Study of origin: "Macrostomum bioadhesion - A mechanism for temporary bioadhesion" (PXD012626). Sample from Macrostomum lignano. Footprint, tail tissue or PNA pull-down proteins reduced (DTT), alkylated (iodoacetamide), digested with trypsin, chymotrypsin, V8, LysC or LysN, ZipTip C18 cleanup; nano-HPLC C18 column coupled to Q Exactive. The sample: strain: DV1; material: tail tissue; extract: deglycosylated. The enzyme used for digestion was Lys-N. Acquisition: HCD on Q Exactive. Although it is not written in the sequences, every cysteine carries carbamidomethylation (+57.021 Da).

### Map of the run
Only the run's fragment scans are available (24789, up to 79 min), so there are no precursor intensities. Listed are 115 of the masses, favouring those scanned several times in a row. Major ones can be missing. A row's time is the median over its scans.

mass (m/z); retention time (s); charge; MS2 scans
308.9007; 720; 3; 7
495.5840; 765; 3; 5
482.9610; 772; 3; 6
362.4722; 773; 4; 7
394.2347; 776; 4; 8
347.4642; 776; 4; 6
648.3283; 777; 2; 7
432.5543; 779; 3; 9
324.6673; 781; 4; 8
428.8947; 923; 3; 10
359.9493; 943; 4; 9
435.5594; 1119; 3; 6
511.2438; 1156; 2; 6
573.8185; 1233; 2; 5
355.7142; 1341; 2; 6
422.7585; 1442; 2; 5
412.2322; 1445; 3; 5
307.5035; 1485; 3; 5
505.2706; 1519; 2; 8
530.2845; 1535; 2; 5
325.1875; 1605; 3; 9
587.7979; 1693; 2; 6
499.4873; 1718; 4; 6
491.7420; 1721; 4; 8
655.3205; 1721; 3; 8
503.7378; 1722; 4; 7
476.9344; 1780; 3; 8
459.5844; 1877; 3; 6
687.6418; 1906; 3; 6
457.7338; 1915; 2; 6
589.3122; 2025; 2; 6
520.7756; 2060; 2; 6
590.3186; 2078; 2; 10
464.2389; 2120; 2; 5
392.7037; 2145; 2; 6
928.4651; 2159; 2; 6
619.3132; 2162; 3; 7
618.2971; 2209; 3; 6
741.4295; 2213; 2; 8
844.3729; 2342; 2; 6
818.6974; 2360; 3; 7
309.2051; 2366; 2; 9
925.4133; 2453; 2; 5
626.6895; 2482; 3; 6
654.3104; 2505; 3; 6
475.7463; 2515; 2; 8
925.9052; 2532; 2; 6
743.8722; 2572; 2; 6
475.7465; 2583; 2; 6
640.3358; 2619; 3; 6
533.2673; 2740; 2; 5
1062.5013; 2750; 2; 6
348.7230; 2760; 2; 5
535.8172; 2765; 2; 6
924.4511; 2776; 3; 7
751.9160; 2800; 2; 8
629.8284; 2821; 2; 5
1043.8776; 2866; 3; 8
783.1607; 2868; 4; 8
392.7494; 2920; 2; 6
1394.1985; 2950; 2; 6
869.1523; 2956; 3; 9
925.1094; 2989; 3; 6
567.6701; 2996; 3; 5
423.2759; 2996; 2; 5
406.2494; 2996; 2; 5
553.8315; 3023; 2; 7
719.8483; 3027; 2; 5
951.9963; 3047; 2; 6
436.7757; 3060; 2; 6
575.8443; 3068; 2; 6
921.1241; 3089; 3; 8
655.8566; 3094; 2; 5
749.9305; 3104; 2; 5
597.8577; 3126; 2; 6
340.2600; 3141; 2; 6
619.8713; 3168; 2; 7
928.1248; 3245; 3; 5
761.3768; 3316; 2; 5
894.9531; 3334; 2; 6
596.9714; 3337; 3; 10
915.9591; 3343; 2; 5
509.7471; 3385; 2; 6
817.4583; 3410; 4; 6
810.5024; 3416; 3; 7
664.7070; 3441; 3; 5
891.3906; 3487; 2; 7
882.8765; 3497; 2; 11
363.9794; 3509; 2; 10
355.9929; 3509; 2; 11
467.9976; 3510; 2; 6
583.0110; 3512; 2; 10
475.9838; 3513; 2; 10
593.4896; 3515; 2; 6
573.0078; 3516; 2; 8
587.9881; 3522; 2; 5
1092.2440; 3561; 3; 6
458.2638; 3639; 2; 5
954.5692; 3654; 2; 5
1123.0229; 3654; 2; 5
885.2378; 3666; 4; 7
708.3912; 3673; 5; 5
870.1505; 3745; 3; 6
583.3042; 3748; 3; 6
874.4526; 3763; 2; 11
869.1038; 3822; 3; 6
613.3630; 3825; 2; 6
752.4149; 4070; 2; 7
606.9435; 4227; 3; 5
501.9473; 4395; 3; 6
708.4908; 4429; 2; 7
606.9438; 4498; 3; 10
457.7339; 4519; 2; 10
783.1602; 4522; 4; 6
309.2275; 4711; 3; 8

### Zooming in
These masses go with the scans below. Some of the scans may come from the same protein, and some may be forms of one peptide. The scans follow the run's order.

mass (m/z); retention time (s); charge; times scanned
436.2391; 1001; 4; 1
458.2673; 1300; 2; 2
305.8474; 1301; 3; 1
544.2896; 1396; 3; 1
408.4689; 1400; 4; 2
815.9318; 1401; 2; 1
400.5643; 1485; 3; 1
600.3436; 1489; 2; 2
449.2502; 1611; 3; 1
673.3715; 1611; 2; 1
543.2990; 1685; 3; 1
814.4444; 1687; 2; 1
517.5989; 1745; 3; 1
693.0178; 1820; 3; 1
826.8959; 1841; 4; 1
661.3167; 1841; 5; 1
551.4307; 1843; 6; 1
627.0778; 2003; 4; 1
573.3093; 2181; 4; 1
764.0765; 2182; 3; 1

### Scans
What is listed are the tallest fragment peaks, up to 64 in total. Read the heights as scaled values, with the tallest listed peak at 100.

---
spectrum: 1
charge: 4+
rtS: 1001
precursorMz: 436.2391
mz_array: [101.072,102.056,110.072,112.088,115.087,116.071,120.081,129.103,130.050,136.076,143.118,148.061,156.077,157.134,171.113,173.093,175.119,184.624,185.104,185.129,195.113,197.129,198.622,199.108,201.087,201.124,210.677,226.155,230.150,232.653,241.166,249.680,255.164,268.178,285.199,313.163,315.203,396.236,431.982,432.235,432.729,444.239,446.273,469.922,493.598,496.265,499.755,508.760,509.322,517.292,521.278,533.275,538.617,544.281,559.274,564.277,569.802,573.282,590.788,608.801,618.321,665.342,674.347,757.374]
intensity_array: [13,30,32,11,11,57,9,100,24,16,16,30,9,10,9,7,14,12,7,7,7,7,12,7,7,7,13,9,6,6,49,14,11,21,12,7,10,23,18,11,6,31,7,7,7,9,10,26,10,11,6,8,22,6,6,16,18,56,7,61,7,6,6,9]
Match: KRQLAEEGRAREAVE
Est. probability: 0.99
From: Rootletin (BOX15_Mlig001435g3, A0A267F2Q1)
Identified fragments: 101.07 imm. Q, 102.06 imm. E, 112.09 imm. R-NH3, 130.05 y1-H2O, 148.06 y1, 198.62 b3-NH3++, 255.16 b4-NH3++, 268.18 b2-NH3, 396.24 b3-NH3, 431.98 precursor-NH3++++, 432.24 precursor-NH3++++ 13C, 444.24 y8++, 499.76 y9-H2O++, 508.76 y9++, 509.32 b4-NH3, 538.62 y14+++, 564.28 y10-H2O++, 573.28 y10++, 608.80 y11++, 665.34 y12++, 674.35 y6

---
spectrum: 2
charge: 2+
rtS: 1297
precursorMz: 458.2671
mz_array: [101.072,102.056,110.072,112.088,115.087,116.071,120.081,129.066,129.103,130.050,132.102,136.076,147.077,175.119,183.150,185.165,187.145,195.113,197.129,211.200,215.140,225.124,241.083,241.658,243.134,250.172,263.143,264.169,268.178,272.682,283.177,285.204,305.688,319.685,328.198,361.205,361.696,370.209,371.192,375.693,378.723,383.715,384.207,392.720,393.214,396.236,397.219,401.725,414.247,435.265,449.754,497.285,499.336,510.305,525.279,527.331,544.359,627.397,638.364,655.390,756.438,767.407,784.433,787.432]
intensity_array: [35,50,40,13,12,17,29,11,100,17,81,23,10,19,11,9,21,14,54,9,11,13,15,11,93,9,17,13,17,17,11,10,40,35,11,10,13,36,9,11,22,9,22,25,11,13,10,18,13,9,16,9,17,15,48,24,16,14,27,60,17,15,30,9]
Match: KRELQEL
Est. probability: 0.99
From: Rootletin (BOX15_Mlig001435g3, A0A267F2Q1)
Identified fragments: 101.07 imm. Q, 102.06 imm. E, 112.09 imm. R-NH3, 132.10 y1, 243.13 y2-H2O, 264.17 b4++, 268.18 b2-NH3, 285.20 b2, 319.69 b5-NH3++, 328.20 b5++, 371.19 y3-H2O, 383.72 b6-H2O++, 384.21 b6-NH3++, 392.72 b6++, 396.24 b3-H2O, 397.22 b3-NH3, 414.25 b3, 449.75 precursor-NH3++, 499.34 a4, 510.31 b4-NH3, 527.33 b4, 627.40 a5, 638.36 b5-NH3, 655.39 b5, 756.44 a6, 767.41 b6-NH3, 784.43 b6, 787.43 y6

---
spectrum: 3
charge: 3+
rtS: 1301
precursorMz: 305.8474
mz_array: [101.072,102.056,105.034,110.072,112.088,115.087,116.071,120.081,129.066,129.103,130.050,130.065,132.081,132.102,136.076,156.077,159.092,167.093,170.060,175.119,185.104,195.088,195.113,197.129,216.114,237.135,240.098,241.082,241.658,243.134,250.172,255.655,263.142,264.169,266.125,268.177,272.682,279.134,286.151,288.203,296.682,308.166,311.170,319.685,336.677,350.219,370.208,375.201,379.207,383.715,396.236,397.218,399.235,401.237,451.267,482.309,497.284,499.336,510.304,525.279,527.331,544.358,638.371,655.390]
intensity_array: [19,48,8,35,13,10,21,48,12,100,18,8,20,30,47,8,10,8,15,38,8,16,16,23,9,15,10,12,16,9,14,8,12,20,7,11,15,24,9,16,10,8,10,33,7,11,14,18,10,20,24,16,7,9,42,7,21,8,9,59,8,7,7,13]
Same neutral mass as scan 2, at another charge and at about the same time. Recurring here: that scan's b4, b4++, b5 and y1.
Match: KRELQEL
Est. probability: 0.95
From: Rootletin (BOX15_Mlig001435g3, A0A267F2Q1)
Identified fragments: 101.07 imm. Q, 102.06 imm. E, 112.09 imm. R-NH3, 132.10 y1, 243.13 y2-H2O, 255.66 b4-NH3++, 264.17 b4++, 268.18 b2-NH3, 319.69 b5-NH3++, 383.72 b6-H2O++, 396.24 b3-H2O, 397.22 b3-NH3, 499.34 a4, 510.30 b4-NH3, 527.33 b4, 638.37 b5-NH3, 655.39 b5

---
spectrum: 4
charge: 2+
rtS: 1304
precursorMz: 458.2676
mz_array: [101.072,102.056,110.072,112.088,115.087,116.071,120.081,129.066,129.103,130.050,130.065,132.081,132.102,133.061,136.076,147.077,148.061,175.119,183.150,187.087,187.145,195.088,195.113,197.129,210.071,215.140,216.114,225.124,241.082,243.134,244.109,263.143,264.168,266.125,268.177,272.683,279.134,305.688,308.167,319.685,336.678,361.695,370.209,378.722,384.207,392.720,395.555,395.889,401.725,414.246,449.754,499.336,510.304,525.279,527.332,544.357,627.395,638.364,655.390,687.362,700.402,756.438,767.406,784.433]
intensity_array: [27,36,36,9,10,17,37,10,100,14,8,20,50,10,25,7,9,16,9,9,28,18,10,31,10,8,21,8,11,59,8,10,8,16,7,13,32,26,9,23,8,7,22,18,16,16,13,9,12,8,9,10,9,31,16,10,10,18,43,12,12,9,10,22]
The same neutral mass as scan 3, in a different charge state and at about the same time. The peaks in common include that scan's b4, b4++, b5 and y1.
Match: KRELQEL
Est. probability: 0.95
From: Rootletin (BOX15_Mlig001435g3, A0A267F2Q1)
Identified fragments: 101.07 imm. Q, 102.06 imm. E, 112.09 imm. R-NH3, 132.10 y1, 243.13 y2-H2O, 264.17 b4++, 268.18 b2-NH3, 319.69 b5-NH3++, 384.21 b6-NH3++, 392.72 b6++, 414.25 b3, 449.75 precursor-NH3++, 499.34 a4, 510.30 b4-NH3, 527.33 b4, 627.40 a5, 638.36 b5-NH3, 655.39 b5, 756.44 a6, 767.41 b6-NH3, 784.43 b6

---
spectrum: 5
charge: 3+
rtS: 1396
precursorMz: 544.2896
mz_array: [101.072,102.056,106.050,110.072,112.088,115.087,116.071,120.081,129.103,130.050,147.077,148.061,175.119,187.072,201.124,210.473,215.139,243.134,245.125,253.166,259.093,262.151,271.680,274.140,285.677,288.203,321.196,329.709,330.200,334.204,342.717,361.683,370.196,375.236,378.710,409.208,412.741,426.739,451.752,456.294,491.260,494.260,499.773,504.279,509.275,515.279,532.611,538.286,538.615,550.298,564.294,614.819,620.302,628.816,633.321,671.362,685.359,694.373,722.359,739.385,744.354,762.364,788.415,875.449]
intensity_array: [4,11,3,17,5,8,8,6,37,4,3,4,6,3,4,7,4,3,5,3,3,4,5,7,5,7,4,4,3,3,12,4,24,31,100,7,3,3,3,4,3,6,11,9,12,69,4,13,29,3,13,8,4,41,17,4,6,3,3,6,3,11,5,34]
Match: KRREADLEEELRS
Est. probability: 0.99
From: Rootletin (BOX15_Mlig001435g3, A0A267F2Q1)
Identified fragments: 102.06 imm. E, 106.05 y1, 112.09 imm. R-NH3, 187.07 AD internal, 215.14 LE-CO internal, 243.13 LE internal, 245.13 y2-NH3, 259.09 EE internal, 262.15 y2, 285.68 b4++, 321.20 b5++, 370.20 b6-NH3++, 375.24 y3, 378.71 b6++, 426.74 b7-NH3++, 491.26 b8-NH3++, 499.77 b8++, 504.28 y4, 538.29 precursor-H2O+++, 538.62 precursor-NH3+++, 564.29 b9++, 620.30 b10-NH3++, 628.82 b10++, 633.32 y5, 685.36 b11++, 739.39 b6-NH3, 744.35 y6-H2O, 762.36 y6, 875.45 y7

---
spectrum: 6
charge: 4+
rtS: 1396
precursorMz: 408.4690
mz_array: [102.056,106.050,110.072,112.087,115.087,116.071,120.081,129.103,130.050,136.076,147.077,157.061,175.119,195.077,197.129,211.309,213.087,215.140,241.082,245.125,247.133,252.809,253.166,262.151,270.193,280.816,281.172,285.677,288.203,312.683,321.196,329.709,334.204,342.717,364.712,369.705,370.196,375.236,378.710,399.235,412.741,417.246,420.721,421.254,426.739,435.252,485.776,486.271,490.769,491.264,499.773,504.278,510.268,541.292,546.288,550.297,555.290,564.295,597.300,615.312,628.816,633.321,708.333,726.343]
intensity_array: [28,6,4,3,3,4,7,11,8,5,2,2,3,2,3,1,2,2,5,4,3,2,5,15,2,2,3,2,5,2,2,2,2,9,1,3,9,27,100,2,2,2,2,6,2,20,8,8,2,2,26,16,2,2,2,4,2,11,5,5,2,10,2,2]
The same neutral mass as scan 5, at another charge and at about the same time. The peaks in common include that scan's b8++, b9++, b10++, y1, y2, y3, y4 and y5.
Match: KRREADLEEELRS
Est. probability: 0.99
From: Rootletin (BOX15_Mlig001435g3, A0A267F2Q1)
Identified fragments: 102.06 imm. E, 106.05 y1, 112.09 imm. R-NH3, 245.13 y2-NH3, 252.81 b6+++, 262.15 y2, 270.19 LR internal, 285.68 b4++, 312.68 b5-NH3++, 321.20 b5++, 369.71 b6-H2O++, 370.20 b6-NH3++, 375.24 y3, 378.71 b6++, 399.24 ELR internal, 426.74 b7-NH3++, 435.25 b7++, 486.27 y4-H2O, 490.77 b8-H2O++, 491.26 b8-NH3++, 499.77 b8++, 504.28 y4, 555.29 b9-H2O++, 564.30 b9++, 615.31 y5-H2O, 628.82 b10++, 633.32 y5

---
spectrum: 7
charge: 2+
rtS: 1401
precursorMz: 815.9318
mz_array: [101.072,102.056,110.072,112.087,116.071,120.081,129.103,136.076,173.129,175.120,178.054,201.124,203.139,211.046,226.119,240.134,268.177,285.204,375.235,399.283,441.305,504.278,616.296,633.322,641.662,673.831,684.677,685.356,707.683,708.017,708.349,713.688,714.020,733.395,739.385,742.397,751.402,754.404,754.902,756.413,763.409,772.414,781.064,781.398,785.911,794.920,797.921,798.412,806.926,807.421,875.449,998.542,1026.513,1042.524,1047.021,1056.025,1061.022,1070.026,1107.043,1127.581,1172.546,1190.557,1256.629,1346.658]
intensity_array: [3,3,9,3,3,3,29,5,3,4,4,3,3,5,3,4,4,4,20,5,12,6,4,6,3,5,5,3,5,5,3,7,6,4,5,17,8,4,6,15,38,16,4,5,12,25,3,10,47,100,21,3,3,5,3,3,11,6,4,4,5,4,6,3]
The same neutral mass as scan 5, at another charge and at about the same time. Recurring here: scan 5's b11++, y3, y4, y5 and y7.
Match: KRREADLEEELRS
Est. probability: 0.99
From: Rootletin (BOX15_Mlig001435g3, A0A267F2Q1)
Identified fragments: 102.06 imm. E, 112.09 imm. R-NH3, 268.18 b2-NH3, 285.20 b2, 375.24 y3, 441.31 b3, 504.28 y4, 616.30 y5-NH3, 633.32 y5, 673.83 y11++, 685.36 b11++, 739.39 b6-NH3, 754.40 b12-H2O++, 754.90 b12-NH3++, 756.41 b6, 763.41 b12++, 806.93 precursor-H2O++, 807.42 precursor-NH3++, 875.45 y7, 998.54 b8, 1127.58 b9, 1172.55 y10-H2O, 1190.56 y10, 1256.63 b10, 1346.66 y11

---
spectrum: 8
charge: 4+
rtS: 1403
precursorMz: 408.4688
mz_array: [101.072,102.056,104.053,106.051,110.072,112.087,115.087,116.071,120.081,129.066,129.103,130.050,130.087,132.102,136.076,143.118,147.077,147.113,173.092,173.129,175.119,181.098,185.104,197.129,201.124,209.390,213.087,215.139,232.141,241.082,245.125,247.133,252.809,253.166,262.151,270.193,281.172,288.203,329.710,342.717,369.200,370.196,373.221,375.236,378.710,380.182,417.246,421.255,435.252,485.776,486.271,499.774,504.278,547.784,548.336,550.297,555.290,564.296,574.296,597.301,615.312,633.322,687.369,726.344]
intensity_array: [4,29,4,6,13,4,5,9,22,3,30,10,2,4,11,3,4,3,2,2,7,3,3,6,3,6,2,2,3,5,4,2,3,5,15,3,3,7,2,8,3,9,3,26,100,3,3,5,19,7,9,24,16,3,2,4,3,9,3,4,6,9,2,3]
Same precursor as scan 6 and at about the same time. The peaks in common include that scan's b7++, b8++, b9++, y1, y2, y3, y4 and y5.
Match: KRREADLEEELRS
Est. probability: 0.99
From: Rootletin (BOX15_Mlig001435g3, A0A267F2Q1)
Identified fragments: 102.06 imm. E, 106.05 y1, 112.09 imm. R-NH3, 245.13 y2-NH3, 252.81 b6+++, 262.15 y2, 270.19 LR internal, 370.20 b6-NH3++, 375.24 y3, 378.71 b6++, 435.25 b7++, 486.27 y4-H2O, 499.77 b8++, 504.28 y4, 555.29 b9-H2O++, 564.30 b9++, 615.31 y5-H2O, 633.32 y5

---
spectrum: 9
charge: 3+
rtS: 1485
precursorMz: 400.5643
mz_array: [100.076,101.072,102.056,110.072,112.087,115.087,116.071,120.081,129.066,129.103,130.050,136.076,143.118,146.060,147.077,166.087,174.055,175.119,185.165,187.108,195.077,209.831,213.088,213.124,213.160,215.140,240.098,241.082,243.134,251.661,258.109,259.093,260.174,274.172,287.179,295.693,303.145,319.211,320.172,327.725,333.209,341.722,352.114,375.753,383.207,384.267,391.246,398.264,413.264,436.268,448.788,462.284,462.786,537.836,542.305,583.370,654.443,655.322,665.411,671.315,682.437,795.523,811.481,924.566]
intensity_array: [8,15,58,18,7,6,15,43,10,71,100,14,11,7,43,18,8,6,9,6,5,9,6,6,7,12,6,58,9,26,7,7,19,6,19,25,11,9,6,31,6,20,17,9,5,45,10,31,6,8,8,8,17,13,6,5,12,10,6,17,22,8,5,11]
Match: KQRIGVLEEQ
Est. probability: 0.99
From: Rootletin (BOX15_Mlig001435g3, A0A267F2Q1)
Identified fragments: 101.07 imm. Q, 102.06 imm. E, 112.09 imm. R-NH3, 129.07 y1-H2O, 130.05 y1-NH3, 147.08 y1, 258.11 y2-H2O, 259.09 y2-NH3, 333.21 b6-NH3++, 341.72 b6++, 398.26 b7++, 413.26 b3, 462.79 b8++, 583.37 b5, 654.44 a6, 665.41 b6-NH3, 682.44 b6, 795.52 b7, 924.57 b8

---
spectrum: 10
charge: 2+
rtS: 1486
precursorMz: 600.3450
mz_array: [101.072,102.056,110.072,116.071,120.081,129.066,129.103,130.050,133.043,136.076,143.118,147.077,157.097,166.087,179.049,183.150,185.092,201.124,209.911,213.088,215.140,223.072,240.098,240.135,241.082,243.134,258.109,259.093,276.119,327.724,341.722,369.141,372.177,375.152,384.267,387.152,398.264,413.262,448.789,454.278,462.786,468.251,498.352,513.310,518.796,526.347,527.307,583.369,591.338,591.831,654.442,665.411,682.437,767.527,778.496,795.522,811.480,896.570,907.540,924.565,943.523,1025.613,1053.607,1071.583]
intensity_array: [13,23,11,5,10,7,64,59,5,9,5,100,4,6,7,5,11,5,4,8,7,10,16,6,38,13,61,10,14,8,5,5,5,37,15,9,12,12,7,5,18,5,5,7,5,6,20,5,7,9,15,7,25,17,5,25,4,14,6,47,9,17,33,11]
Same neutral mass as scan 9, in a different charge state and at about the same time. The peaks in common include scan 9's b5, b6, b6++, b7, b7++, b8, b8++ and y1.
Match: KQRIGVLEEQ
Est. probability: 0.99
From: Rootletin (BOX15_Mlig001435g3, A0A267F2Q1)
Identified fragments: 101.07 imm. Q, 102.06 imm. E, 129.07 y1-H2O, 129.10 GV-CO internal, 130.05 y1-NH3, 147.08 y1, 157.10 GV internal, 215.14 LE-CO internal, 240.14 b2-NH3, 243.13 LE internal, 258.11 y2-H2O, 259.09 y2-NH3, 276.12 y2, 341.72 b6++, 372.18 LEE internal, 387.15 y3-H2O, 398.26 b7++, 413.26 b3, 462.79 b8++, 498.35 a4, 518.80 b9-NH3++, 526.35 b4, 527.31 b9++, 583.37 b5, 591.34 precursor-H2O++, 591.83 precursor-NH3++, 654.44 a6, 665.41 b6-NH3, 682.44 b6, 767.53 a7, 778.50 b7-NH3, 795.52 b7, 896.57 a8, 907.54 b8-NH3, 924.57 b8, 943.52 y8, 1025.61 a9, 1053.61 b9, 1071.58 y9

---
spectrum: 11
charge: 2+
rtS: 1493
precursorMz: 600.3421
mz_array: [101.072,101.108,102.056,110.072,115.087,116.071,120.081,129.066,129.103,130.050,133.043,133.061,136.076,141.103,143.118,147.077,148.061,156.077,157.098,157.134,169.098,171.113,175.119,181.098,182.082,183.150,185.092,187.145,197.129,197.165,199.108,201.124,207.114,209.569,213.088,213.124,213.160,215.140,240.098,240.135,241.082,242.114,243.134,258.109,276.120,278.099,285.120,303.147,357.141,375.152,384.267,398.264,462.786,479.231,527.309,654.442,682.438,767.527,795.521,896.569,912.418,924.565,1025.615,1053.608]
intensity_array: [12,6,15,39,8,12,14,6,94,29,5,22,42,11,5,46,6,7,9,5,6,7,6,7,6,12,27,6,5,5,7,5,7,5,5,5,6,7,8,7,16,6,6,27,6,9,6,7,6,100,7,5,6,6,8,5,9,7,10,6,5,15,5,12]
The same neutral mass as scan 9, at another charge and at about the same time. Recurring here: that scan's b6, b7, b7++, b8, b8++ and y1.
Match: KQRIGVLEEQ
Est. probability: 0.90
From: Rootletin (BOX15_Mlig001435g3, A0A267F2Q1)
Identified fragments: 101.07 imm. Q, 101.11 a1, 102.06 imm. E, 129.07 y1-H2O, 130.05 y1-NH3, 147.08 y1, 240.14 b2-NH3, 258.11 y2-H2O, 276.12 y2, 398.26 b7++, 462.79 b8++, 527.31 b9++, 654.44 a6, 682.44 b6, 767.53 a7, 795.52 b7, 896.57 a8, 924.57 b8, 1025.62 a9, 1053.61 b9

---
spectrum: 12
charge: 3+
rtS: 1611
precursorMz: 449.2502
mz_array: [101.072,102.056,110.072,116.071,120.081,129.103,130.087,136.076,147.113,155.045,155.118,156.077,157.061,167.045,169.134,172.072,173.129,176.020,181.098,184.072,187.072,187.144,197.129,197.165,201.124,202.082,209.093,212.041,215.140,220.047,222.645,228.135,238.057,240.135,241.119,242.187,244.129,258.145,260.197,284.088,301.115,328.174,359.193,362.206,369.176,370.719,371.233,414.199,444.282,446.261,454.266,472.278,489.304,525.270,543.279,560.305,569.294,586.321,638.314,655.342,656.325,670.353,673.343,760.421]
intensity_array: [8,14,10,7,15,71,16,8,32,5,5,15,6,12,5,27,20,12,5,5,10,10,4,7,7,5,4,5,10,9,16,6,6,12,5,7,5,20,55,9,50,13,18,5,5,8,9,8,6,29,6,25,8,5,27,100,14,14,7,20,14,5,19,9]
Match: KETINSLNGELK
Est. probability: 0.99
From: Rootletin (BOX15_Mlig001435g3, A0A267F2Q1)
Identified fragments: 102.06 imm. E, 129.10 y1-H2O, 130.09 y1-NH3, 147.11 y1, 172.07 NG internal, 173.13 SL-CO internal, 184.07 NS-H2O internal, 187.07 GE internal, 187.14 TI-CO internal, 197.13 TI-H2O internal, 201.12 SL internal, 202.08 NS internal, 215.14 TI internal, 228.14 IN internal, 240.14 b2-H2O, 241.12 b2-NH3, 242.19 y2-H2O, 258.15 b2, 260.20 y2, 301.12 NGE internal, 328.17 b6-H2O++, 359.19 b3, 371.23 y3-H2O, 414.20 LNGE internal, 444.28 a4, 446.26 y4, 454.27 b4-H2O, 472.28 b4, 543.28 y5-NH3, 560.31 y5, 569.29 b5-NH3, 586.32 b5, 655.34 b6-H2O, 656.33 b6-NH3, 760.42 y7

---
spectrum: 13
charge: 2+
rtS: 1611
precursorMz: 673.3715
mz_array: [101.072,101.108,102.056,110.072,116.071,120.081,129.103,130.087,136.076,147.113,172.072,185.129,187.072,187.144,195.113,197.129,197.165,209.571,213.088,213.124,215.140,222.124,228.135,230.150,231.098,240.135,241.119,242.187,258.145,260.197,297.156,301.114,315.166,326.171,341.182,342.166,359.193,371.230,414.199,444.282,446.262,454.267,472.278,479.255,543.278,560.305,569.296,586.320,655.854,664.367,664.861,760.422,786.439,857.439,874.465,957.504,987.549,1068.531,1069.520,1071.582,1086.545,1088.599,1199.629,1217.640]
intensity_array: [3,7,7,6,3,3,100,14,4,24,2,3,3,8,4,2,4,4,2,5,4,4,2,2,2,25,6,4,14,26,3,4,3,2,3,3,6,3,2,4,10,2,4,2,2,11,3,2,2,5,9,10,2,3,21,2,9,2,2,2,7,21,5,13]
Same neutral mass as scan 12, at another charge and at about the same time. The peaks in common include that scan's b3, b4, b5, y1, y2, y4, y5 and y7.
Match: KETINSLNGELK
Est. probability: 0.99
From: Rootletin (BOX15_Mlig001435g3, A0A267F2Q1)
Identified fragments: 101.11 a1, 102.06 imm. E, 129.10 y1-H2O, 130.09 y1-NH3, 147.11 y1, 172.07 NG internal, 187.07 GE internal, 187.14 TI-CO internal, 197.13 TI-H2O internal, 213.09 ET-H2O internal, 215.14 TI internal, 228.14 IN internal, 230.15 a2, 231.10 ET internal, 240.14 b2-H2O, 241.12 b2-NH3, 242.19 y2-H2O, 258.15 b2, 260.20 y2, 297.16 INS-H2O internal, 301.11 NGE internal, 315.17 INS internal, 341.18 b3-H2O, 342.17 b3-NH3, 359.19 b3, 371.23 y3-H2O, 414.20 LNGE internal, 444.28 a4, 446.26 y4, 454.27 b4-H2O, 472.28 b4, 479.26 b9++, 543.28 y5-NH3, 560.31 y5, 569.30 b5-NH3, 586.32 b5, 664.37 precursor-H2O++, 664.86 precursor-NH3++, 760.42 y7, 786.44 b7, 857.44 y8-NH3, 874.47 y8, 957.50 b9, 987.55 y9, 1068.53 b10-H2O, 1069.52 b10-NH3, 1086.55 b10, 1088.60 y10, 1199.63 b11, 1217.64 y11

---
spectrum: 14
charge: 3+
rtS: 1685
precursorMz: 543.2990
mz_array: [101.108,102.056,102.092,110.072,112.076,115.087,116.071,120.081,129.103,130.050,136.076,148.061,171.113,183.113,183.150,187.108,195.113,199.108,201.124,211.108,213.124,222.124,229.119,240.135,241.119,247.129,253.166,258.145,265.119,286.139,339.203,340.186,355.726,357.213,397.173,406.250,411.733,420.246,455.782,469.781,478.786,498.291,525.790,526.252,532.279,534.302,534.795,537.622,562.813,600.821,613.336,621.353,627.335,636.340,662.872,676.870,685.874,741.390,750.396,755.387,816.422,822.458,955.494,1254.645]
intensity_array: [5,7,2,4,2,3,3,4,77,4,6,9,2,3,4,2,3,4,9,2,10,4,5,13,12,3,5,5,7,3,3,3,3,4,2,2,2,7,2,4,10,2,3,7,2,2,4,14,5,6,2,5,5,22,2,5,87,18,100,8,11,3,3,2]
Match: KEVADLRGNLREVE
Est. probability: 0.99
From: Rootletin (BOX15_Mlig001435g3, A0A267F2Q1)
Identified fragments: 101.11 a1, 102.06 imm. E, 130.05 y1-H2O, 148.06 y1, 171.11 VA internal, 229.12 y2-H2O, 240.14 b2-H2O, 241.12 b2-NH3, 247.13 y2, 258.15 b2, 286.14 VAD internal, 339.20 b3-H2O, 340.19 b3-NH3, 357.21 b3, 526.25 b5-NH3, 532.28 y4, 534.30 y9-H2O++, 534.80 y9-NH3++, 537.62 precursor-NH3+++, 600.82 y10++, 636.34 y11++, 676.87 y12-H2O++, 685.87 y12++, 741.39 y6-H2O, 750.40 y13++, 816.42 y7, 955.49 y8-NH3, 1254.65 y11-NH3

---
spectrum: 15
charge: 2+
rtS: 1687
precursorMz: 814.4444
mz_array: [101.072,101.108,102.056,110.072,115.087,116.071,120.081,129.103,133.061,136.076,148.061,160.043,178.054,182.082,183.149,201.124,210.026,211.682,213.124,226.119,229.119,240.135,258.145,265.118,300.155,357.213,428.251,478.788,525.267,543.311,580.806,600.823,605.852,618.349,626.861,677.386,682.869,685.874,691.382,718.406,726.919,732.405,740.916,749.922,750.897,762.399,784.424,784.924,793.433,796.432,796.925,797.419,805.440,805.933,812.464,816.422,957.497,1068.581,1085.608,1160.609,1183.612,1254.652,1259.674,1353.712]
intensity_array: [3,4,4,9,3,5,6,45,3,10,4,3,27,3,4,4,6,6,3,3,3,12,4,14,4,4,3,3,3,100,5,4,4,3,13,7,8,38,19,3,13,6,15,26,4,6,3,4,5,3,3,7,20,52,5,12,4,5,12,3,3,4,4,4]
Same neutral mass as scan 14, at another charge and at about the same time. Recurring here: scan 14's b2, b3, y1, y7, y10++ and y12++.
Match: KEVADLRGNLREVE
Est. probability: 0.99
From: Rootletin (BOX15_Mlig001435g3, A0A267F2Q1)
Identified fragments: 101.11 a1, 102.06 imm. E, 148.06 y1, 229.12 y2-H2O, 240.14 b2-H2O, 258.15 b2, 300.16 EVA internal, 357.21 b3, 428.25 b4, 525.27 b5-H2O, 543.31 y9++, 600.82 y10++, 618.35 b11-NH3++, 626.86 b11++, 682.87 b12-NH3++, 685.87 y12++, 691.38 b12++, 732.41 b13-NH3++, 740.92 b13++, 805.44 precursor-H2O++, 805.93 precursor-NH3++, 812.46 b7, 816.42 y7, 1068.58 y9-NH3, 1085.61 y9, 1183.61 y10-NH3, 1254.65 y11-NH3, 1353.71 y12-NH3

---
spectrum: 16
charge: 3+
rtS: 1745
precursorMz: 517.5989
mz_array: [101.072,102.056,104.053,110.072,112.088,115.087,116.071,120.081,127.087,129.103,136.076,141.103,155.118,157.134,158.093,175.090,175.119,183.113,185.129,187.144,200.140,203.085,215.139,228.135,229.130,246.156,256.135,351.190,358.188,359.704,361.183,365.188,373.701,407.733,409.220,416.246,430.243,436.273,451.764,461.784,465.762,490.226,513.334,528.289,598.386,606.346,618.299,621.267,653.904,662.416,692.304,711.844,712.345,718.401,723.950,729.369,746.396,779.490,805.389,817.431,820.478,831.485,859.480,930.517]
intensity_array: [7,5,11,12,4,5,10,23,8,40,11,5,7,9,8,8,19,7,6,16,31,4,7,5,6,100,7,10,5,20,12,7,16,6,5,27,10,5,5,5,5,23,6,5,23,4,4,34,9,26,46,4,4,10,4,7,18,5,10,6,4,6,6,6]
Match: KQRDFALAMEDAR
Est. probability: 0.99
From: Rootletin (BOX15_Mlig001435g3, A0A267F2Q1)
Identified fragments: 101.07 imm. Q, 102.06 imm. E, 104.05 imm. M, 112.09 imm. R-NH3, 120.08 imm. F, 157.13 AL-CO internal, 158.09 y1-NH3, 175.09 AM-CO internal, 175.12 y1, 185.13 AL internal, 203.09 AM internal, 229.13 y2-NH3, 246.16 y2, 256.14 b4-NH3++, 361.18 y3, 365.19 b6-NH3++, 373.70 b6++, 430.24 b7++, 465.76 b8++, 490.23 y4, 528.29 b4, 621.27 y5, 692.30 y6, 711.84 y12++, 712.35 y12++ 13C, 718.40 a6, 729.37 b6-NH3, 746.40 b6, 805.39 y7, 831.49 a7, 859.48 b7, 930.52 b8

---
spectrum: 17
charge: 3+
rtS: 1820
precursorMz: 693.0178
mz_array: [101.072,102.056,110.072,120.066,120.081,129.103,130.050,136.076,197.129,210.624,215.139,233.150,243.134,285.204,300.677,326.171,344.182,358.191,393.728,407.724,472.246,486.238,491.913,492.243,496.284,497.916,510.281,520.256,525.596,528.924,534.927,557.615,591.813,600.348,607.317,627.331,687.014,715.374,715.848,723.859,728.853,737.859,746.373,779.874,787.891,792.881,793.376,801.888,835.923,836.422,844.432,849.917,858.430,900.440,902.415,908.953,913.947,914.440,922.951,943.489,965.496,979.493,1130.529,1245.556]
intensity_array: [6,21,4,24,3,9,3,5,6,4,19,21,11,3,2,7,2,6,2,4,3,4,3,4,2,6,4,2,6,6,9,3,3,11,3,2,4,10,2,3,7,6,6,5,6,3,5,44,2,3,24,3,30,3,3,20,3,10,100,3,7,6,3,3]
Match: KRSLDDVENRCTQLELT
Est. probability: 0.99
From: Rootletin (BOX15_Mlig001435g3, A0A267F2Q1)
Identified fragments: 101.07 imm. Q, 102.06 y1-H2O, 120.07 y1, 215.14 y2-H2O, 233.15 y2, 243.13 LE internal, 285.20 b2, 300.68 b5++, 344.18 y3-H2O, 358.19 b6++, 407.72 b7++, 472.25 b8++, 600.35 b5, 607.32 b10++, 687.01 precursor-H2O+++, 715.37 b6, 728.85 b12-H2O++, 737.86 b12++, 792.88 b13-H2O++, 793.38 b13-NH3++, 801.89 b13++, 849.92 b14-NH3++, 858.43 b14++, 913.95 b15-H2O++, 914.44 b15-NH3++, 922.95 b15++, 943.49 b8, 979.49 b16++

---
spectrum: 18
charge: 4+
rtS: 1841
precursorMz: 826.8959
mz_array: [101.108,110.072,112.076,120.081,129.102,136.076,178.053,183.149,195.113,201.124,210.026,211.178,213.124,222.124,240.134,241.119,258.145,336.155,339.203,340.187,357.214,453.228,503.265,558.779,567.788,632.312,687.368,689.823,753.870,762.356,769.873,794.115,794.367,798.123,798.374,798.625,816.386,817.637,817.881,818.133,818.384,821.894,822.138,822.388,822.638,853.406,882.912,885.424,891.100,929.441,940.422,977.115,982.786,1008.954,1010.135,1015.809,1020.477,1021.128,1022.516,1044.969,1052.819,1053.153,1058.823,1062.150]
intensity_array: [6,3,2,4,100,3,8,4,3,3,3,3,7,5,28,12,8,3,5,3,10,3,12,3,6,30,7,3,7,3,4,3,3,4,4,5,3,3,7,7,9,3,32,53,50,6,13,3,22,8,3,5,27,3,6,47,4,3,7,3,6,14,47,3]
Match: KEVCDLQSRVAHDEEKDEENRRENFGL with an M+2 precursor
Est. probability: 0.99
From: Rootletin (BOX15_Mlig001435g3, A0A267F2Q1)
Identified fragments: 101.11 a1, 110.07 imm. H, 120.08 imm. F, 240.13 b2-H2O, 241.12 b2-NH3, 258.15 b2, 339.20 b3-H2O, 340.19 b3-NH3, 357.21 b3, 503.27 y8++, 558.78 b9++, 567.79 y9++, 632.31 y10++, 689.82 y11++, 753.87 y12++, 769.87 b13++, 794.37 y26++++, 818.38 y13++, 821.89 precursor-H2O++++, 822.14 precursor-NH3++++, 822.39 precursor-NH3++++ 13C, 822.64 precursor-NH3++++ 13C2, 853.41 y21+++, 882.91 y14++, 891.10 y22+++, 929.44 y23+++, 940.42 y15++, 982.79 y24+++, 1008.95 y16++, 1015.81 y25+++, 1020.48 b17++, 1058.82 y26+++

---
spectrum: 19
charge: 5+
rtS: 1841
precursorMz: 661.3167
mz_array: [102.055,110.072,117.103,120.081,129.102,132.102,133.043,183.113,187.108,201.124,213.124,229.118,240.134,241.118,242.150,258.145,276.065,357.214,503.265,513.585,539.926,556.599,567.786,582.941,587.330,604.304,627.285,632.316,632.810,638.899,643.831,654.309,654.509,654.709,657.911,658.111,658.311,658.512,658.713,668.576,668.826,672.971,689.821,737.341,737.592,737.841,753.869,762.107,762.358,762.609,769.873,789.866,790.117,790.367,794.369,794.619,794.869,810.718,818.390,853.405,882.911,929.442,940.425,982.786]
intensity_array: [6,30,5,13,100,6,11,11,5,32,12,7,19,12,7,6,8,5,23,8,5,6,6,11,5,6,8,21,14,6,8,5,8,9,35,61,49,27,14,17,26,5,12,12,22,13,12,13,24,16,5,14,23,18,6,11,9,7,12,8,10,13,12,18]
Match: KEVCDLQSRVAHDEEKDEENRRENFGL
Est. probability: 0.99
From: Rootletin (BOX15_Mlig001435g3, A0A267F2Q1)
Identified fragments: 102.06 imm. E, 110.07 imm. H, 120.08 imm. F, 132.10 y1, 133.04 imm. C(cam), 240.13 b2-H2O, 241.12 b2-NH3, 258.15 b2, 357.21 b3, 503.27 y8++, 513.59 b13+++, 556.60 b14+++, 567.79 y9++, 627.29 y15+++, 643.83 b11++, 657.91 precursor-NH3^5, 658.11 precursor-NH3^5 13C, 658.31 precursor-NH3^5 13C2, 658.51 precursor-NH3^5 13C3, 672.97 y16+++, 689.82 y11++, 753.87 y12++, 769.87 b13++, 810.72 y20+++, 818.39 y13++, 853.41 y21+++, 882.91 y14++, 929.44 y23+++, 940.43 y15++, 982.79 y24+++

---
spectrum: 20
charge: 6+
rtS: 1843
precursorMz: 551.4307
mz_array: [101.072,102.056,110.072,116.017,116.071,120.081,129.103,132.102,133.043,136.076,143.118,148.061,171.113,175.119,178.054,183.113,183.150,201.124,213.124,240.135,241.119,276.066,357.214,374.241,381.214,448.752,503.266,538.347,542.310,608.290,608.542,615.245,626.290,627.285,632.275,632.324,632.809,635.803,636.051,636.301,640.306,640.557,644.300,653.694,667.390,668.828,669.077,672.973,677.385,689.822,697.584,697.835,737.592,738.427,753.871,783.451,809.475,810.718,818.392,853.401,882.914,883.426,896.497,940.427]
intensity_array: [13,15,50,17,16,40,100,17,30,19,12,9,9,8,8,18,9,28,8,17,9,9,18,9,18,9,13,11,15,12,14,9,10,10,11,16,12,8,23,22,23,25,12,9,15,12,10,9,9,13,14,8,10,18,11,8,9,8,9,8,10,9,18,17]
Match: KEVCDLQSRVAHDEEKDEENRRENFGL with an M+1 precursor
Est. probability: 0.80
Alternatives: KEVCDLQ[Deamidated]SRVAHDEEKDEENRRENFGL (confidence 0.10)
From: Rootletin (BOX15_Mlig001435g3, A0A267F2Q1)
Identified fragments for the first candidate: 101.07 imm. Q, 102.06 imm. E, 110.07 imm. H, 120.08 imm. F, 132.10 y1, 133.04 imm. C(cam), 171.11 y2-H2O, 240.14 b2-H2O, 241.12 b2-NH3, 357.21 b3, 503.27 y8++, 615.25 b5-NH3, 627.29 y15+++, 632.28 b5, 672.97 y16+++, 689.82 y11++, 753.87 y12++, 810.72 y20+++, 818.39 y13++, 853.40 y21+++, 882.91 y14++, 940.43 y15++

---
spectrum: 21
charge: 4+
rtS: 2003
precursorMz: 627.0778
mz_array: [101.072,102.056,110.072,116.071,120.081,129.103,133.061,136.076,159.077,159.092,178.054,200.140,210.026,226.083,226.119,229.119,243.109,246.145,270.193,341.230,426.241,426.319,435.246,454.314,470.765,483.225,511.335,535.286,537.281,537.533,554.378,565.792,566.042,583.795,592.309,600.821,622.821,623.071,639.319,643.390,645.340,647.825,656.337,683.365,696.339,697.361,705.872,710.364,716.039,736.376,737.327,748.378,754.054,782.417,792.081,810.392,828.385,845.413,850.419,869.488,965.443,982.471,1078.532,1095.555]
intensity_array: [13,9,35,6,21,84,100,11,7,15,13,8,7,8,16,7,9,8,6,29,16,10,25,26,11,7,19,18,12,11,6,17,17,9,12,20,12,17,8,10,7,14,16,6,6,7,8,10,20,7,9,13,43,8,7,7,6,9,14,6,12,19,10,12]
Match: RLALGDKDAENQVLHDRVDNLN
Est. probability: 0.99
From: Rootletin (BOX15_Mlig001435g3, A0A267F2Q1)
Identified fragments: 101.07 imm. Q, 102.06 imm. E, 110.07 imm. H, 133.06 y1, 229.12 y2-NH3, 243.11 NQ internal, 246.15 y2, 270.19 b2, 341.23 b3, 426.24 b8-H2O++, 426.32 a4, 435.25 b8++, 454.31 b4, 470.77 b9++, 483.23 y8-NH3++, 511.34 b5, 535.29 b10++, 583.80 b11-NH3++, 592.31 b11++, 622.82 precursor-NH3++++, 623.07 precursor-NH3++++ 13C, 647.83 b12-NH3++, 656.34 b12++, 697.36 b13-NH3++, 705.87 b13++, 716.04 b19+++, 754.05 b20+++, 810.39 y14-NH3++, 828.39 y7-NH3, 845.41 y7, 869.49 b8, 965.44 y8-NH3, 982.47 y8, 1078.53 y9-NH3, 1095.56 y9

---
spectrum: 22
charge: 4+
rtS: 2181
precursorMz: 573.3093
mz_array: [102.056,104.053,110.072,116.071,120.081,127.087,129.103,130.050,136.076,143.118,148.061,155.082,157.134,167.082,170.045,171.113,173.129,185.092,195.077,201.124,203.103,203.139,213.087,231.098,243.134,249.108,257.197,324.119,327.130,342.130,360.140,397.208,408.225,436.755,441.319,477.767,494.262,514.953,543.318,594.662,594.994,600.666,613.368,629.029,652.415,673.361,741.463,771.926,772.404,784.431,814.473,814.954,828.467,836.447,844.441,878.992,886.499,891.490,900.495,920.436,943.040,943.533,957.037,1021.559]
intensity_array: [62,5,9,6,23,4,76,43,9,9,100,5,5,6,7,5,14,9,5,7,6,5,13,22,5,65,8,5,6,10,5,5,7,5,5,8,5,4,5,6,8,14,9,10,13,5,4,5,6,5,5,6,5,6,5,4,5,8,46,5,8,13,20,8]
Match: KKALGDKMSGLERQISGLETE
Est. probability: 0.99
From: Rootletin (BOX15_Mlig001435g3, A0A267F2Q1)
Identified fragments: 102.06 imm. E, 104.05 imm. M, 129.10 b2++, 130.05 y1-H2O, 143.12 LG-CO internal, 148.06 y1, 171.11 LG internal, 173.13 IS-CO internal, 201.12 IS internal, 231.10 y2-H2O, 243.13 LE internal, 249.11 y2, 257.20 b2, 360.14 y3-H2O, 436.76 b8++, 441.32 b4, 514.95 b14+++, 600.67 b17+++, 613.37 b6, 741.46 b7, 771.93 b14++, 828.47 b15++, 891.49 b17-H2O++, 900.50 b17++, 957.04 b18++, 1021.56 b19++

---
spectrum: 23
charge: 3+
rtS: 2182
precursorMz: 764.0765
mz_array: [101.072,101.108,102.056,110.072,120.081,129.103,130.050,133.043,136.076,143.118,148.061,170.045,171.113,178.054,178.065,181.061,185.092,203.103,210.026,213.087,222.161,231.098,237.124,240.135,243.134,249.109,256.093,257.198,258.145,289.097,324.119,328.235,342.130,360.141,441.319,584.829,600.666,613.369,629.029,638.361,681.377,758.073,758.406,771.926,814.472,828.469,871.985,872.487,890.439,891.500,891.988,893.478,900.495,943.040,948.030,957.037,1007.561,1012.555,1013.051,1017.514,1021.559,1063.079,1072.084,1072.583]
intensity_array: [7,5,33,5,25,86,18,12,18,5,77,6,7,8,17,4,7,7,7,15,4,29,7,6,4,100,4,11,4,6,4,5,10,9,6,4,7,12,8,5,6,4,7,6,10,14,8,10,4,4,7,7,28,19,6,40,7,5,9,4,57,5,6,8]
The same neutral mass as scan 22, in a different charge state and at about the same time. The peaks in common include scan 22's b6, b14++, b15++, b17++, b18++, b19++, y1 and y2.
Match: KKALGDKMSGLERQISGLETE
Est. probability: 0.99
From: Rootletin (BOX15_Mlig001435g3, A0A267F2Q1)
Identified fragments: 101.07 imm. Q, 101.11 a1, 102.06 imm. E, 129.10 b2++, 130.05 y1-H2O, 143.12 LG-CO internal, 148.06 y1, 171.11 LG internal, 231.10 y2-H2O, 240.14 SGL-H2O internal, 243.13 LE internal, 249.11 y2, 257.20 b2, 258.15 SGL internal, 328.24 b3, 360.14 y3-H2O, 441.32 b4, 613.37 b6, 758.07 precursor-H2O+++, 758.41 precursor-NH3+++, 771.93 b14++, 828.47 b15++, 871.99 b16++, 872.49 b16++ 13C, 891.99 b17-NH3++, 900.50 b17++, 948.03 b18-H2O++, 957.04 b18++, 1012.56 b19-H2O++, 1013.05 b19-NH3++, 1017.51 y19++, 1021.56 b19++, 1063.08 b20-H2O++, 1072.08 b20++, 1072.58 b20++ 13C

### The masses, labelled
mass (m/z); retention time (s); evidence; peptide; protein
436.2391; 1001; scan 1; KRQLAEEGRAREAVE; Rootletin (A0A267F2Q1)
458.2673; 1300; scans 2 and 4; KRELQEL; Rootletin (A0A267F2Q1)
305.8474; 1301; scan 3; KRELQEL; Rootletin (A0A267F2Q1)
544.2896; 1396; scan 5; KRREADLEEELRS; Rootletin (A0A267F2Q1)
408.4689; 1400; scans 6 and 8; KRREADLEEELRS; Rootletin (A0A267F2Q1)
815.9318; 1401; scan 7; KRREADLEEELRS; Rootletin (A0A267F2Q1)
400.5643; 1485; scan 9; KQRIGVLEEQ; Rootletin (A0A267F2Q1)
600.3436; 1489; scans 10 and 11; KQRIGVLEEQ; Rootletin (A0A267F2Q1)
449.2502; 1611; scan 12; KETINSLNGELK; Rootletin (A0A267F2Q1)
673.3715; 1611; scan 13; KETINSLNGELK; Rootletin (A0A267F2Q1)
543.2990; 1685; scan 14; KEVADLRGNLREVE; Rootletin (A0A267F2Q1)
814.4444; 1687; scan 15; KEVADLRGNLREVE; Rootletin (A0A267F2Q1)
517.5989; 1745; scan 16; KQRDFALAMEDAR; Rootletin (A0A267F2Q1)
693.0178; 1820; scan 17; KRSLDDVENRCTQLELT; Rootletin (A0A267F2Q1)
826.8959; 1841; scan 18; KEVCDLQSRVAHDEEKDEENRRENFGL with an M+2 precursor; Rootletin (A0A267F2Q1)
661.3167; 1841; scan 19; KEVCDLQSRVAHDEEKDEENRRENFGL; Rootletin (A0A267F2Q1)
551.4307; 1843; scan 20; KEVCDLQSRVAHDEEKDEENRRENFGL with an M+1 precursor (uncertain); Rootletin (A0A267F2Q1)
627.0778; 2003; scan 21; RLALGDKDAENQVLHDRVDNLN; Rootletin (A0A267F2Q1)
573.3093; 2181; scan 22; KKALGDKMSGLERQISGLETE; Rootletin (A0A267F2Q1)
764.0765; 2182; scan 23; KKALGDKMSGLERQISGLETE; Rootletin (A0A267F2Q1)

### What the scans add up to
- Scans 1, 2, 3, 4, 5, 6, 7, 8, 9, 10, 11, 12, 13, 14, 15, 16, 17, 18, 19, 20, 21, 22 and 23: 11 peptides of Rootletin (BOX15_Mlig001435g3, A0A267F2Q1). These scans cover residues 1010-1021, 1105-1119, 1147-1156, 1162-1175, 1182-1188, 1204-1230, 1252-1277, 1520-1540, 1566-1582 and 1594-1615 of its 2032 residues.